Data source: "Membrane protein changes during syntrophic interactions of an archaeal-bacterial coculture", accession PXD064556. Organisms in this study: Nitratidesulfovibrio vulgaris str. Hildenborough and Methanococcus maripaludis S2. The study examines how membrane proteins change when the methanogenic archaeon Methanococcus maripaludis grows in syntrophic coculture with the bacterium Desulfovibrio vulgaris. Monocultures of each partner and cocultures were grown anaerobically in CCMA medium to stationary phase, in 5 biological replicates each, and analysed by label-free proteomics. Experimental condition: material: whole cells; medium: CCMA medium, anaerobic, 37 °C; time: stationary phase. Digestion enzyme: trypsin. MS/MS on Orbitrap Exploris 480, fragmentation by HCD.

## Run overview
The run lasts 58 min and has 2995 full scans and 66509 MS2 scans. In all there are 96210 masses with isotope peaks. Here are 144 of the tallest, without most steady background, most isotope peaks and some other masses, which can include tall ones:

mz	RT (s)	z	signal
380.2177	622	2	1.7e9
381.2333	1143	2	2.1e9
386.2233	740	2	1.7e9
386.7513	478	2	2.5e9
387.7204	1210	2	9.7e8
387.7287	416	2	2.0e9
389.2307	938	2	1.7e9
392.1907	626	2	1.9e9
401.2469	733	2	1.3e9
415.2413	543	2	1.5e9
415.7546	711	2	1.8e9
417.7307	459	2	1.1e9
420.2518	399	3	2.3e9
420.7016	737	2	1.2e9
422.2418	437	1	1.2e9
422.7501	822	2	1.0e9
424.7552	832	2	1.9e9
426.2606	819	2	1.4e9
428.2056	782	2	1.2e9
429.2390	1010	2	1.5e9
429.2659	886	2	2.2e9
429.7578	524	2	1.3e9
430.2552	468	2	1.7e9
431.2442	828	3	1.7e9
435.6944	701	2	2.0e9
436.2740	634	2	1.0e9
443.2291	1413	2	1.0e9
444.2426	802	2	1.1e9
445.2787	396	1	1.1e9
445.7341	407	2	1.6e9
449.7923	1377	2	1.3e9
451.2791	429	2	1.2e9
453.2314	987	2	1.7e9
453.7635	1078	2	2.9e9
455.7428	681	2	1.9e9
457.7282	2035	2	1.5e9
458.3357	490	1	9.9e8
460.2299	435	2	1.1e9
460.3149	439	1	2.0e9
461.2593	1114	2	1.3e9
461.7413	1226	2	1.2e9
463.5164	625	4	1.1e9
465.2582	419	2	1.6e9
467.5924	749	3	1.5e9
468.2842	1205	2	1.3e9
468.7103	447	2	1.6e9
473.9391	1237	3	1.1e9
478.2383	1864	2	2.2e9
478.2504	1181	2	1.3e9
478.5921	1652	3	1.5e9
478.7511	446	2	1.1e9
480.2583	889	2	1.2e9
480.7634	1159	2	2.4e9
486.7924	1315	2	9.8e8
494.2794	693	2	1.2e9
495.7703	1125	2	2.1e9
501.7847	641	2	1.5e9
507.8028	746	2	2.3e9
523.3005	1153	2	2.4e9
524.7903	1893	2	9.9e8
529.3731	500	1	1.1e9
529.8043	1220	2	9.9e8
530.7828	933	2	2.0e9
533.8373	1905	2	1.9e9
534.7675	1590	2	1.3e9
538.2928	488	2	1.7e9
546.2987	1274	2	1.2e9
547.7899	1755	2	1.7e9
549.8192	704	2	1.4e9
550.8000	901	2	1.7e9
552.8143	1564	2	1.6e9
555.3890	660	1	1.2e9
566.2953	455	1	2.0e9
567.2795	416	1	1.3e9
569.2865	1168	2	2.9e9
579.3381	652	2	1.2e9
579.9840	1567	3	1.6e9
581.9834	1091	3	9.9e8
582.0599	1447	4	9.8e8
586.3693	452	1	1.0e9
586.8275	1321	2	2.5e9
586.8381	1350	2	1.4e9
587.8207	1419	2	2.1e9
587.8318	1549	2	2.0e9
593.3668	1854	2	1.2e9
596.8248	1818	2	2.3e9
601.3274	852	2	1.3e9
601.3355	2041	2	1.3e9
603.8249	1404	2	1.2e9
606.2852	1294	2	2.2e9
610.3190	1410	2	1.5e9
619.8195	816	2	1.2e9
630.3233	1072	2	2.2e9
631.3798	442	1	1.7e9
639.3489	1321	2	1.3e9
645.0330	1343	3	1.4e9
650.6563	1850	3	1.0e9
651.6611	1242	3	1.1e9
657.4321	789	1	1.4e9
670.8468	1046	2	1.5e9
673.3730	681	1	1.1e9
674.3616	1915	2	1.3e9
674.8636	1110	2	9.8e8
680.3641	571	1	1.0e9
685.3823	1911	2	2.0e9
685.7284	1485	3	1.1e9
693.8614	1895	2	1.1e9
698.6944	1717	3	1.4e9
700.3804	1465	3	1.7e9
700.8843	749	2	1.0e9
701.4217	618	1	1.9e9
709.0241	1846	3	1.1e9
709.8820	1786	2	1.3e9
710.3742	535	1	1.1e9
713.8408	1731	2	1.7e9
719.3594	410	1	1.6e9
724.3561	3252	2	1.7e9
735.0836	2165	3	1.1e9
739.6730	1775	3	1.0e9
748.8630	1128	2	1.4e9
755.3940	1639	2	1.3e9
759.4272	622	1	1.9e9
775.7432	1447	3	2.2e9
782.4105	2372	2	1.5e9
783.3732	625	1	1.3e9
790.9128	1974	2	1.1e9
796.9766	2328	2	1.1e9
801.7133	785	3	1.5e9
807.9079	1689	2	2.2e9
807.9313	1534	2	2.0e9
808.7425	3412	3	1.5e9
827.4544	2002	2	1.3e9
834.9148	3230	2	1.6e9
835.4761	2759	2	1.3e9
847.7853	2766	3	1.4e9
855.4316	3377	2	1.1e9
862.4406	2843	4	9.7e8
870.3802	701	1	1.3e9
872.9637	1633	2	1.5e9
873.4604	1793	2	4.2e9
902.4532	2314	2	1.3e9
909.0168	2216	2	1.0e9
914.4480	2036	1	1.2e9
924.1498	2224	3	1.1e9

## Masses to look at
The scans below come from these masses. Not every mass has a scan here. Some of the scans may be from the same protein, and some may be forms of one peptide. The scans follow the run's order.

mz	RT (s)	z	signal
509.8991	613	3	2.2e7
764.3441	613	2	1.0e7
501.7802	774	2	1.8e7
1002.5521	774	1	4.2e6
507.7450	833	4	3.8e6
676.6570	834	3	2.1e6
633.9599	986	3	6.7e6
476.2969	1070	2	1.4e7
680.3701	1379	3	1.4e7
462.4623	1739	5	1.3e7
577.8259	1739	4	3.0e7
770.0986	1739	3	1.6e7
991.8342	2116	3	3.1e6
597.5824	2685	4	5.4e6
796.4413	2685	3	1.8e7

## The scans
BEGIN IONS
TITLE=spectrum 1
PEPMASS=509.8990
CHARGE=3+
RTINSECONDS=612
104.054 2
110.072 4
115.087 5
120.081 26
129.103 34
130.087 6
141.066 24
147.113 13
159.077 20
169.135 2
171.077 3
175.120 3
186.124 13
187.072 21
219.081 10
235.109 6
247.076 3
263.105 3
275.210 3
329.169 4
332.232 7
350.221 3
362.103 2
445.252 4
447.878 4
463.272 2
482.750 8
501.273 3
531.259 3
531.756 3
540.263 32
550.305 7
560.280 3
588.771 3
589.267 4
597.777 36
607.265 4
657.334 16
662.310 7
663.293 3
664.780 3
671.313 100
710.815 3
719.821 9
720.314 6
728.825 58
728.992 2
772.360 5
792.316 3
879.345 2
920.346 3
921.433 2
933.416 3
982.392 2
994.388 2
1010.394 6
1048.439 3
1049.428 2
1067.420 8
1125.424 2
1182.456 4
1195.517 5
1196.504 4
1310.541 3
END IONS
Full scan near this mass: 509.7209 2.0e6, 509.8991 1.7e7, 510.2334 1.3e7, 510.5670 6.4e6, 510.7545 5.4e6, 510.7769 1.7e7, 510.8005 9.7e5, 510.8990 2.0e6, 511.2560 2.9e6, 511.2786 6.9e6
Candidate: ADFDDREESMGKK (prob. 99%)
Protein: Threonine--tRNA ligase (thrS, Q6M057, Methanococcus maripaludis)
Explained peaks:
671.313,y11^2
728.825,y12^2
597.777,y10^2
129.103,y1-H2O
540.263,y9^2
120.081,imm F
187.072,b2
159.077,a2
147.113,y1
186.124,internal GK
219.081,internal SM
719.821,y12-H2O^2
482.750,y8^2
550.305,y5
332.232,y3
720.314,y12-NH3^2
235.109,internal DF-CO
130.087,y1-NH3
447.878,y11^3
589.267,y10-NH3^2
588.771,y10-H2O^2
275.210,y2
263.105,internal DF
531.756,y9-H2O^2+i
531.259,y9-H2O^2
463.272,y4
104.054,imm M
Looks chimeric with: DMDPDAAQR, charge 2, m/z 509.72; its peaks: y1 175.120, b2 247.076, b3 362.103, y4 445.252, y5 560.280, y6 657.334, y7 772.360

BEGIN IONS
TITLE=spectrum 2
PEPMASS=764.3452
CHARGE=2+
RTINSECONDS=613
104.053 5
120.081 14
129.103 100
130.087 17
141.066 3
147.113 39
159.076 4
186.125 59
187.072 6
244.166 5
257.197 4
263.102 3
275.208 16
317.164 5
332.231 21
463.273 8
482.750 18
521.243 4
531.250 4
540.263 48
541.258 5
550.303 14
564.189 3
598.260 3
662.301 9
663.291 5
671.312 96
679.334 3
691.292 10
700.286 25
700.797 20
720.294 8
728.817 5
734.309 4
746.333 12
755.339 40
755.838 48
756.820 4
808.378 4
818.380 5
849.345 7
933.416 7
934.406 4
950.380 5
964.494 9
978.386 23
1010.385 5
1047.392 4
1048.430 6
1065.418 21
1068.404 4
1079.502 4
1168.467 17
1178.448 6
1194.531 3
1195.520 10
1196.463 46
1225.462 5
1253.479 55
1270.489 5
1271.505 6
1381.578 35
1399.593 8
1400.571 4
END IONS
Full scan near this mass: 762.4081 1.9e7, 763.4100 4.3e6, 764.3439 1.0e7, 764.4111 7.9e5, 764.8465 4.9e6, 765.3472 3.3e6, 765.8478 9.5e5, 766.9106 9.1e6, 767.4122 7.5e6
Same neutral mass as scan 1, in a different charge state and at about the same time. Recurring here: scan 1's y2, y3, y4, y5, y8^2, y9^2, y11^2 and y12^2.
Candidate: ADFDDREESMGKK (prob. 99%)
Protein: Threonine--tRNA ligase (thrS, Q6M057, Methanococcus maripaludis)
Explained peaks:
129.103,y1-H2O
671.312,y11^2
186.125,internal GK
1253.479,b11
755.838,precursor-NH3^2
540.263,y9^2
1196.463,b10
755.339,precursor-H2O^2
147.113,y1
1381.578,b12
978.386,b8
1065.418,b9
332.231,y3
482.750,y8^2
130.087,y1-NH3
1168.467,a10
275.208,y2
120.081,imm F
550.303,y5
691.292,b12^2
662.301,y11-H2O^2
964.494,y8
463.273,y4
720.294,b6
849.345,b7
187.072,b2
1178.448,b10-H2O
104.053,imm M
728.817,y12^2
317.164,internal MGK
257.197,y2-H2O
531.250,y9-H2O^2
159.076,a2
1047.392,b9-H2O
263.102,internal DF
1194.531,y10
564.189,b5

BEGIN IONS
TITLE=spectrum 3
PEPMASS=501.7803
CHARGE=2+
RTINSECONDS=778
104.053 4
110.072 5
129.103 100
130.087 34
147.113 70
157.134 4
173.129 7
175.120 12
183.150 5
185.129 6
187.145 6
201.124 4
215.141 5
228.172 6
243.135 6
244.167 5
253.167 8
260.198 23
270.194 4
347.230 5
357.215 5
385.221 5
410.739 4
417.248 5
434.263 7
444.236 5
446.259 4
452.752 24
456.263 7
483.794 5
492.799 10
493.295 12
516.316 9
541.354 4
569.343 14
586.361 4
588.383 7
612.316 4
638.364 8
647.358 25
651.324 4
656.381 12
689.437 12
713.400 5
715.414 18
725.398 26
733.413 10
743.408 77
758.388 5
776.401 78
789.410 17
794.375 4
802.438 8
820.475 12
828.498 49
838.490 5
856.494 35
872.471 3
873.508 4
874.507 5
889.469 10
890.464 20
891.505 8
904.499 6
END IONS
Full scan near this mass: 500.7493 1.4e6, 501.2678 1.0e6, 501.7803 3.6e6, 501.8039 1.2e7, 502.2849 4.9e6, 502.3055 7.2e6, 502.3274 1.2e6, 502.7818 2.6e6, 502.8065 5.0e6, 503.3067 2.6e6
Candidate: ISSETIGAPK (prob. 98%)
Protein: Threonine--tRNA ligase (thrS, Q6M057, Methanococcus maripaludis)
Explained peaks:
129.103,y1-H2O
147.113,y1
130.087,y1-NH3
889.469,y9
802.438,y8
173.129,a2
244.167,y2
201.124,b2
586.361,y6
Looks chimeric with: IRDAISSIK, charge 2, m/z 501.80; its peaks: y2 260.198, b2 270.194, y3 347.230, b3 385.221, y4 434.263, b4 456.263, b5 569.343, b6 656.381, y7 733.413, b7 743.408, b8 856.494

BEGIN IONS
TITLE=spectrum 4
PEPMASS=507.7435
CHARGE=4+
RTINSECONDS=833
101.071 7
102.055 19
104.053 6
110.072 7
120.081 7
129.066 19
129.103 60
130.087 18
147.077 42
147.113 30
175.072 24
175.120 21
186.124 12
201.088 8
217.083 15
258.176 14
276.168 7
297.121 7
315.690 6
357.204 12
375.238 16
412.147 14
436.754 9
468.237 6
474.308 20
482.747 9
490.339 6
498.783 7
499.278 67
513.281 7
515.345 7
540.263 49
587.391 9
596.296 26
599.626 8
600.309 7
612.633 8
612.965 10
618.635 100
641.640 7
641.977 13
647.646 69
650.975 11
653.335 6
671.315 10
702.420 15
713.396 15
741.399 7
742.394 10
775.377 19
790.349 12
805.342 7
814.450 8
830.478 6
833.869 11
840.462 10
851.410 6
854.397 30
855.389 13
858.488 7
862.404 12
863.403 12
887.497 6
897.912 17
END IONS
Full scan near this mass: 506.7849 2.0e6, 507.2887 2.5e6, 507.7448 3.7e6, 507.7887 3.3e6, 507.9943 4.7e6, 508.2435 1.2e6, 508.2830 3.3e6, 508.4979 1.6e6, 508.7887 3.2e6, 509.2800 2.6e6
Against scan 2, the neutral mass is about 500.27 Da heavier. Shared peaks include that scan's y1, y8^2, y9^2 and y11^2.
Candidate: SSGIRADFDDREESMGKK (prob. 90%)
Protein: Threonine--tRNA ligase (thrS, Q6M057, Methanococcus maripaludis)
Explained peaks:
618.635,y16^3
647.646,y17^3
129.103,y1-H2O
540.263,y9^2
147.077,a2
147.113,y1
175.072,b2
102.055,imm E
130.087,y1-NH3
671.315,y11^2
482.747,y8^2
599.626,y15^3
120.081,imm F
104.053,imm M

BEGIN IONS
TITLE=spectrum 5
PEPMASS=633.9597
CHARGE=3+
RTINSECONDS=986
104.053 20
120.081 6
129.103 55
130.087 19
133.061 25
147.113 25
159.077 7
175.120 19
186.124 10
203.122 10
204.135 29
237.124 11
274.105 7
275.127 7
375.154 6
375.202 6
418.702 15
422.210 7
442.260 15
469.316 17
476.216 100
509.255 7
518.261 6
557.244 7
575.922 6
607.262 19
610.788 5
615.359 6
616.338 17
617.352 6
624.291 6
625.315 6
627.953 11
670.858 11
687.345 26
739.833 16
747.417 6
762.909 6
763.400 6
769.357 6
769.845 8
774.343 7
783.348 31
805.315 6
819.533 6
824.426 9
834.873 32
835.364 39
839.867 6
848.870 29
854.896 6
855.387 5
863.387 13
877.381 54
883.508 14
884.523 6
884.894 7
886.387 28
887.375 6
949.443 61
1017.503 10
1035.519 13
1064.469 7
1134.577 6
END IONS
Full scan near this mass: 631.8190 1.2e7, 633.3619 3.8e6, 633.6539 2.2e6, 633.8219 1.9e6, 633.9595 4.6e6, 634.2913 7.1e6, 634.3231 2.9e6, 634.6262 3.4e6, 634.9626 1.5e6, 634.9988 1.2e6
Relative to scan 4, this peptide measures about 128.09 Da lighter. Shared peaks include that scan's y1. Shifted by that mass, divided by the ion's charge: that scan's y8^2 to 418.702 (y7^2 here), y9^2 to 476.216 (y8^2 here), y11^2 to 607.262 (y10^2 here).
Candidate: SSGIRADFDDREESMGK (prob. 99%)
Protein: Threonine--tRNA ligase (thrS, Q6M057, Methanococcus maripaludis)
Explained peaks:
476.216,y8^2
949.443,b9
129.103,y1-H2O
877.381,b16^2
783.348,b14^2
204.135,y2
848.870,b15^2
687.345,b7
147.113,y1
104.053,imm M
607.262,y10^2
130.087,y1-NH3
739.833,b13^2
418.702,y7^2
627.953,precursor-H2O^3
186.124,y2-H2O
1064.469,b10
774.343,b14-H2O^2
422.210,y4
839.867,b15-H2O^2
120.081,imm F
610.788,b11^2

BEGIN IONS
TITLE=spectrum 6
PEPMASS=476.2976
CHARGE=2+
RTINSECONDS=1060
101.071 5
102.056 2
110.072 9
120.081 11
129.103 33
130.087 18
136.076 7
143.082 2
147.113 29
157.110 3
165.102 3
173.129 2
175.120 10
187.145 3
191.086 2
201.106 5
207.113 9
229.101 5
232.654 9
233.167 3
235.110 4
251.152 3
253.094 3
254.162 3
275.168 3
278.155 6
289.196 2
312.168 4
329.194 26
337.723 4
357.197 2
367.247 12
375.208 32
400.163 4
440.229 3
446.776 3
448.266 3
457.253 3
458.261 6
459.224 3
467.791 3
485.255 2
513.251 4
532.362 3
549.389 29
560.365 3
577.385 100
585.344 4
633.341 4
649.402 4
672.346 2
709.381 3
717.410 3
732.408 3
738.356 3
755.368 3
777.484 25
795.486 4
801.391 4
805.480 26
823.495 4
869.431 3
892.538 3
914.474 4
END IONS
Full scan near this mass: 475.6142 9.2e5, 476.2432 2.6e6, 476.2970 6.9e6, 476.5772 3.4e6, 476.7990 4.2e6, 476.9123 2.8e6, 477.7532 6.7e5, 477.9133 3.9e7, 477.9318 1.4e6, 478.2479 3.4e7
Candidate: RPLPLPMK (prob. 99%)
Protein: Threonine--tRNA ligase (thrS, Q6M057, Methanococcus maripaludis)
Explained peaks:
577.385,b5
129.103,y1-H2O
375.208,y3
549.389,a5
147.113,y1
805.480,b7
777.484,a7
130.087,y1-NH3
367.247,b3
232.654,b4^2
278.155,y2
229.101,internal PM
201.106,internal PM-CO
585.344,y5
337.723,b6^2
795.486,y7
254.162,b2
289.196,b5^2
357.197,y3-H2O
Looks chimeric with: IFDHLENTQPGR, charge 3, m/z 476.24; its peaks: y1 175.120, y3 329.194, y4 457.253, b4 513.251, y6 672.346, y7 801.391, y8 914.474

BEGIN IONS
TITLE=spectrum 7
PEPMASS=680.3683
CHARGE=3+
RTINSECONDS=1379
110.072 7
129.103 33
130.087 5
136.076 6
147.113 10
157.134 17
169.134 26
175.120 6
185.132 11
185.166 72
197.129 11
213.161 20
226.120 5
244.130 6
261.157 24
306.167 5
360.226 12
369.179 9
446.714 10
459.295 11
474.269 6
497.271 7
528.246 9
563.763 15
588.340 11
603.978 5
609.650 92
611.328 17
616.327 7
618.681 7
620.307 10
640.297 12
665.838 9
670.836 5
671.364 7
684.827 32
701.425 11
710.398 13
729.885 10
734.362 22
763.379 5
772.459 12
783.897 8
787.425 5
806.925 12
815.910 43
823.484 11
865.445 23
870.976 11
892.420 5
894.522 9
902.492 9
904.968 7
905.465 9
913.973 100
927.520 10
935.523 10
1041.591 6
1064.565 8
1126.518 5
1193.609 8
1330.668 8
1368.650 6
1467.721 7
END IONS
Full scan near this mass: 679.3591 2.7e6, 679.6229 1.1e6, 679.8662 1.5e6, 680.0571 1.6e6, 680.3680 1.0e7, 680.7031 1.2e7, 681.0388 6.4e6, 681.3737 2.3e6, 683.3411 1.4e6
Candidate: VIPVGDKHEEYALEVVNK (prob. 99%)
Protein: Threonine--tRNA ligase (thrS, Q6M057, Methanococcus maripaludis)
Explained peaks:
913.973,y16^2
609.650,y16^3
185.166,a2
815.910,y14^2
129.103,y1-H2O
169.134,internal PV-CO
261.157,y2
865.445,y15^2
213.161,b2
360.226,y3
772.459,y7
197.129,internal PV
701.425,y6
459.295,y4
588.340,y5
935.523,y8
729.885,y12^2
147.113,y1
369.179,internal PVGD
905.465,y16-NH3^2
665.838,y11^2
1330.668,y11
1064.565,y9
1193.609,y10
497.271,internal PVGDK
110.072,imm H
904.968,y16-H2O^2
244.130,y2-NH3
136.076,imm Y
130.087,y1-NH3
Looks chimeric with: AILKADKEQFALVHEGLR, charge 3, m/z 680.06; its peaks: y1 175.120, y4 474.269, y5 611.328, y6 710.398, y7 823.484, y8 894.522, y9 1041.591

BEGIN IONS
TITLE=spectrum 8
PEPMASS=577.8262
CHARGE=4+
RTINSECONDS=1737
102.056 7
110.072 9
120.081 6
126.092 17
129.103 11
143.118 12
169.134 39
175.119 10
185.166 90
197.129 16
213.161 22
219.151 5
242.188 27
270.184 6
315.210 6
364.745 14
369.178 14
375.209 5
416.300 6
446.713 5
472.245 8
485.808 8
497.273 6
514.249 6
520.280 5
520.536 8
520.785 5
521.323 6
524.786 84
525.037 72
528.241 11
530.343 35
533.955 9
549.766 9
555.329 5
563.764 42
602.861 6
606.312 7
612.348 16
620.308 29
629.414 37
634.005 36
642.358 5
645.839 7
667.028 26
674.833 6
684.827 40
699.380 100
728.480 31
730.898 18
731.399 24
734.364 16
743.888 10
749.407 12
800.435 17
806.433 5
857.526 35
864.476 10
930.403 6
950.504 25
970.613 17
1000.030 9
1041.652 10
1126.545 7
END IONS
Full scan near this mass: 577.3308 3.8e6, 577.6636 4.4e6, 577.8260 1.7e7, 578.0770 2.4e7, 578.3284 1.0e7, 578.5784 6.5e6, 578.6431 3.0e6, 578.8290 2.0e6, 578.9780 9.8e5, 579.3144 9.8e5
Against scan 7, this peptide measures about 269.19 Da heavier. Recurring here: scan 7's b2. Moved by the same mass: that scan's y1 to 416.300 (y3 here), y2 to 530.343 (y4 here), y3 to 629.414 (y5 here), y4 to 728.480 (y6 here), y5 to 857.526 (y7 here).
Candidate: VIPVGDKHEEYALEVVNKLR (prob. 99%)
Protein: Threonine--tRNA ligase (thrS, Q6M057, Methanococcus maripaludis)
Explained peaks:
699.380,y18^3
185.166,a2
524.786,y18^4
525.037,y18^4+i
169.134,internal PV-CO
629.414,y5
634.005,y16^3
530.343,y4
857.526,y7
728.480,y6
242.188,internal KL
667.028,y17^3
950.504,y16^2
213.161,b2
800.435,y13^2
970.613,y8
197.129,internal PV
364.745,y6^2
369.178,internal PVGD
175.119,y1
1041.652,y9
864.476,y14^2
533.955,y13^3
1000.030,y17^2
110.072,imm H
485.808,y8^2
102.056,imm E
521.323,y9^2
315.210,y5^2
416.300,y3
602.861,y10^2
497.273,internal PVGDK

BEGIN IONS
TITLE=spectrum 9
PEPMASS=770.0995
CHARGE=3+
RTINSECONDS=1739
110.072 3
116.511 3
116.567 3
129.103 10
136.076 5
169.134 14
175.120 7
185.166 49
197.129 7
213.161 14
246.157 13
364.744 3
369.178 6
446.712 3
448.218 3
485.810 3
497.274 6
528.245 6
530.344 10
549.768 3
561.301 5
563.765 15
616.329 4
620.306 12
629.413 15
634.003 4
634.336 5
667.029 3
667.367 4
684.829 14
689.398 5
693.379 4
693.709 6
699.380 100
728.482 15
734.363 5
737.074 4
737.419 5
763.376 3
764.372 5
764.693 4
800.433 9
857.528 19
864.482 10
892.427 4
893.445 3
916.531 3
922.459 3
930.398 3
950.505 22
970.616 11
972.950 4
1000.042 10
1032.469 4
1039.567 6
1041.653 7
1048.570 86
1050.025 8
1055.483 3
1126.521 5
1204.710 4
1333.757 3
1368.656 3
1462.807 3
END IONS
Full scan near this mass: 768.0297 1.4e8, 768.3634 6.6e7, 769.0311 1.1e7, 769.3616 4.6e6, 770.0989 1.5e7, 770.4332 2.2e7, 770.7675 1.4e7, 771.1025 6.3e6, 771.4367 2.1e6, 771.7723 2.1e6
Same neutral mass as scan 8, at another charge and at about the same time. Recurring here: scan 8's y8^2, y9, y13^2, y14^2, y16^2, y17^2, y17^3 and y18^3.
Candidate: VIPVGDKHEEYALEVVNKLR (prob. 99%)
Protein: Threonine--tRNA ligase (thrS, Q6M057, Methanococcus maripaludis)
Explained peaks:
699.380,y18^3
1048.570,y18^2
185.166,a2
950.505,y16^2
857.528,y7
629.413,y5
728.482,y6
213.161,b2
169.134,internal PV-CO
970.616,y8
864.482,y14^2
1000.042,y17^2
530.344,y4
800.433,y13^2
1041.653,y9
197.129,internal PV
175.120,y1
369.178,internal PVGD
497.274,internal PVGDK
1039.567,y18-H2O^2
634.336,internal PVGDKH
136.076,imm Y
1204.710,y10
667.367,y17^3+i
737.074,y19^3
1462.807,y12
110.072,imm H
1333.757,y11
485.810,y8^2
667.029,y17^3
364.744,y6^2

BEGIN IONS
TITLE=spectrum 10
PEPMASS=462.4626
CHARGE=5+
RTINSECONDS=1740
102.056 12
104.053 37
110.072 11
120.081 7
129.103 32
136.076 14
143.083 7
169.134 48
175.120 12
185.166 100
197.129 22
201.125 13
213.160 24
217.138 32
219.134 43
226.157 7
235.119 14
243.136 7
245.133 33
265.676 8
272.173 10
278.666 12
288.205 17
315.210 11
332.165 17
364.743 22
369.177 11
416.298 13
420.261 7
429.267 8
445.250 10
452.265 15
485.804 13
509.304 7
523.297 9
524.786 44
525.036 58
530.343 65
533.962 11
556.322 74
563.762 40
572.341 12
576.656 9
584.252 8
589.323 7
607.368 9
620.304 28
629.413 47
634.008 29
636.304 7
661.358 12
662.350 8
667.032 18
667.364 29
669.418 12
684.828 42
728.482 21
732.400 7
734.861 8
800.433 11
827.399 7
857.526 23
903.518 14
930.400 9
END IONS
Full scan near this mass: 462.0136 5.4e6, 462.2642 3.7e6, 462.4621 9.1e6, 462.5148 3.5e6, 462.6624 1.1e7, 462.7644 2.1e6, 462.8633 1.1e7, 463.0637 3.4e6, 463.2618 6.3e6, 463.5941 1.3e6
Same neutral mass as scan 9, in a different charge state and at about the same time. Shared peaks include scan 9's y4, y5, y6, y6^2, y7, y8^2, y13^2 and y17^3.
Candidate: VIPVGDKHEEYALEVVNKLR (prob. 99%)
Protein: Threonine--tRNA ligase (thrS, Q6M057, Methanococcus maripaludis)
Explained peaks:
185.166,a2
530.343,y4
629.413,y5
634.008,y16^3
667.364,y17^3+i
213.160,b2
857.526,y7
364.743,y6^2
728.482,y6
667.032,y17^3
288.205,y2
136.076,imm Y
416.298,y3
485.804,y8^2
102.056,imm E
175.120,y1
800.433,y13^2
315.210,y5^2
110.072,imm H
533.962,y13^3
369.177,internal PVGD
445.250,y11^3
576.656,y14^3
265.676,y4^2
429.267,y7^2
420.261,y7-H2O^2

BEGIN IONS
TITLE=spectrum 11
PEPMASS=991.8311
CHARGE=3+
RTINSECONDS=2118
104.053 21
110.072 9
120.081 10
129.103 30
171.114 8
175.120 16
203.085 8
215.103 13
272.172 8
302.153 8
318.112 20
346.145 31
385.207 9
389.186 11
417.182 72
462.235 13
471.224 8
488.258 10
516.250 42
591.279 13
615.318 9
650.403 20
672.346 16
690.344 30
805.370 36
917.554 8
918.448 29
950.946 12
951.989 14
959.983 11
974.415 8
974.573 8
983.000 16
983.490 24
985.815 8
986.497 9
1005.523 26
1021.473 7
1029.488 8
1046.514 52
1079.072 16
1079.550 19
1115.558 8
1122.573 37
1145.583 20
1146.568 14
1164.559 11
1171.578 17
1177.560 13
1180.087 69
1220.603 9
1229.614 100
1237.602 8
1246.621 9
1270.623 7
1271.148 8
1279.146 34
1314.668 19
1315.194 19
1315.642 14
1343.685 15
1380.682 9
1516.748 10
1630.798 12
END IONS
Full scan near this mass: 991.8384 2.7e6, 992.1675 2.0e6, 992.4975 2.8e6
Candidate: VDMAVVDSFGRPIENPTVQIDVESAER (prob. 99%)
Protein: Threonine--tRNA ligase (thrS, Q6M057, Methanococcus maripaludis)
Explained peaks:
1229.614,y22^2
417.182,b4
1180.087,y21^2
1046.514,y9
516.250,b5
1122.573,y20^2
805.370,y7
1279.146,y23^2
346.145,b3
690.344,y6
918.448,y8
1005.523,y18^2
104.053,imm M
1145.583,y10
318.112,internal DMA
1314.668,y24^2
1171.578,y21-NH3^2
175.120,y1
672.346,y12^2
1343.685,y12
462.235,y4
1177.560,b11
215.103,b2
591.279,y5
1630.798,b15
389.186,a4
488.258,a5
1516.748,b14
120.081,imm F
1220.603,y22-H2O^2
1246.621,y11
385.207,internal AVVD
615.318,b6
171.114,internal AV
302.153,internal MAV
985.815,precursor-H2O^3
1029.488,y9-NH3
203.085,internal MA
1270.623,y23-NH3^2
1021.473,b10

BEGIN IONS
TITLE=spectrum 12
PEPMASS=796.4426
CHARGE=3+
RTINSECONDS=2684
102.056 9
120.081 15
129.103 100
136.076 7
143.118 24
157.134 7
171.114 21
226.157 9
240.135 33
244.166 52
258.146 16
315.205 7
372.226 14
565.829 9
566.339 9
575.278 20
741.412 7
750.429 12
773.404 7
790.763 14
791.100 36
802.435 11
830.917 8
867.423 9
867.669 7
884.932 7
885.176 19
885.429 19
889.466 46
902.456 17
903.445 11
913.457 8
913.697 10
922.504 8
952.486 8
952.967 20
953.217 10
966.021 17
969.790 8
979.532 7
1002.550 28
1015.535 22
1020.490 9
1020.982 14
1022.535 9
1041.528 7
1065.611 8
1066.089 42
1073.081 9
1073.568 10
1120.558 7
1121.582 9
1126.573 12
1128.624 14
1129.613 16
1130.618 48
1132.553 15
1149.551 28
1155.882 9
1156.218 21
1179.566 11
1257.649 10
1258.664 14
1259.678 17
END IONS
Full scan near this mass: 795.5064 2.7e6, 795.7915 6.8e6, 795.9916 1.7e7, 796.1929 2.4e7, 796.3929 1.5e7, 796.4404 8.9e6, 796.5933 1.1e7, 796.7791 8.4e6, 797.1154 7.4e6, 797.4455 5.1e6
Compared with scan 3, this peptide measures about 1384.76 Da heavier. The peaks in common include scan 3's y2, y8 and y9.
Candidate: KESLSVEELIEKISSETIGAPK (prob. 99%)
Protein: Threonine--tRNA ligase (thrS, Q6M057, Methanococcus maripaludis)
Explained peaks:
129.103,y1-H2O
244.166,y2
889.466,y9
791.100,precursor-NH3^3+i
240.135,b2-H2O
1002.550,y10
1015.535,b9
885.429,b8-NH3
902.456,b8
1259.678,y12
258.146,b2
1128.624,b10
372.226,y4
790.763,precursor-NH3^3
802.435,y8
1257.649,b11
226.157,y2-H2O
1121.582,y21-NH3^2
565.829,y11^2
102.056,imm E
773.404,b7
315.205,y3
741.412,b13-NH3^2

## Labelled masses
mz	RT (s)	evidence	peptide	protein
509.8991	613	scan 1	ADFDDREESMGKK	thrS
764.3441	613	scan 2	ADFDDREESMGKK	thrS
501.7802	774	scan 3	ISSETIGAPK	thrS
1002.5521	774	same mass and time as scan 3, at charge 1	ISSETIGAPK	thrS
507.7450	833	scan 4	SSGIRADFDDREESMGKK	thrS
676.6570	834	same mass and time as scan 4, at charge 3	SSGIRADFDDREESMGKK	thrS
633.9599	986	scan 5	SSGIRADFDDREESMGK	thrS
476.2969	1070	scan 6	RPLPLPMK	thrS
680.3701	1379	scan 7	VIPVGDKHEEYALEVVNK	thrS
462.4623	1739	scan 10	VIPVGDKHEEYALEVVNKLR	thrS
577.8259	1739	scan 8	VIPVGDKHEEYALEVVNKLR	thrS
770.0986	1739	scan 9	VIPVGDKHEEYALEVVNKLR	thrS
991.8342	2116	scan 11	VDMAVVDSFGRPIENPTVQIDVESAER	thrS
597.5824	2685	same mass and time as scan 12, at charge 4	KESLSVEELIEKISSETIGAPK	thrS
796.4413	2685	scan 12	KESLSVEELIEKISSETIGAPK	thrS

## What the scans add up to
- Scans 1, 2, 3, 4, 5, 6, 7, 8, 9, 10, 11 and 12: 9 peptides of Threonine--tRNA ligase (thrS, Q6M057, Methanococcus maripaludis). These scans cover residues 423-449, 508-545 and 585-614 of its 622 residues.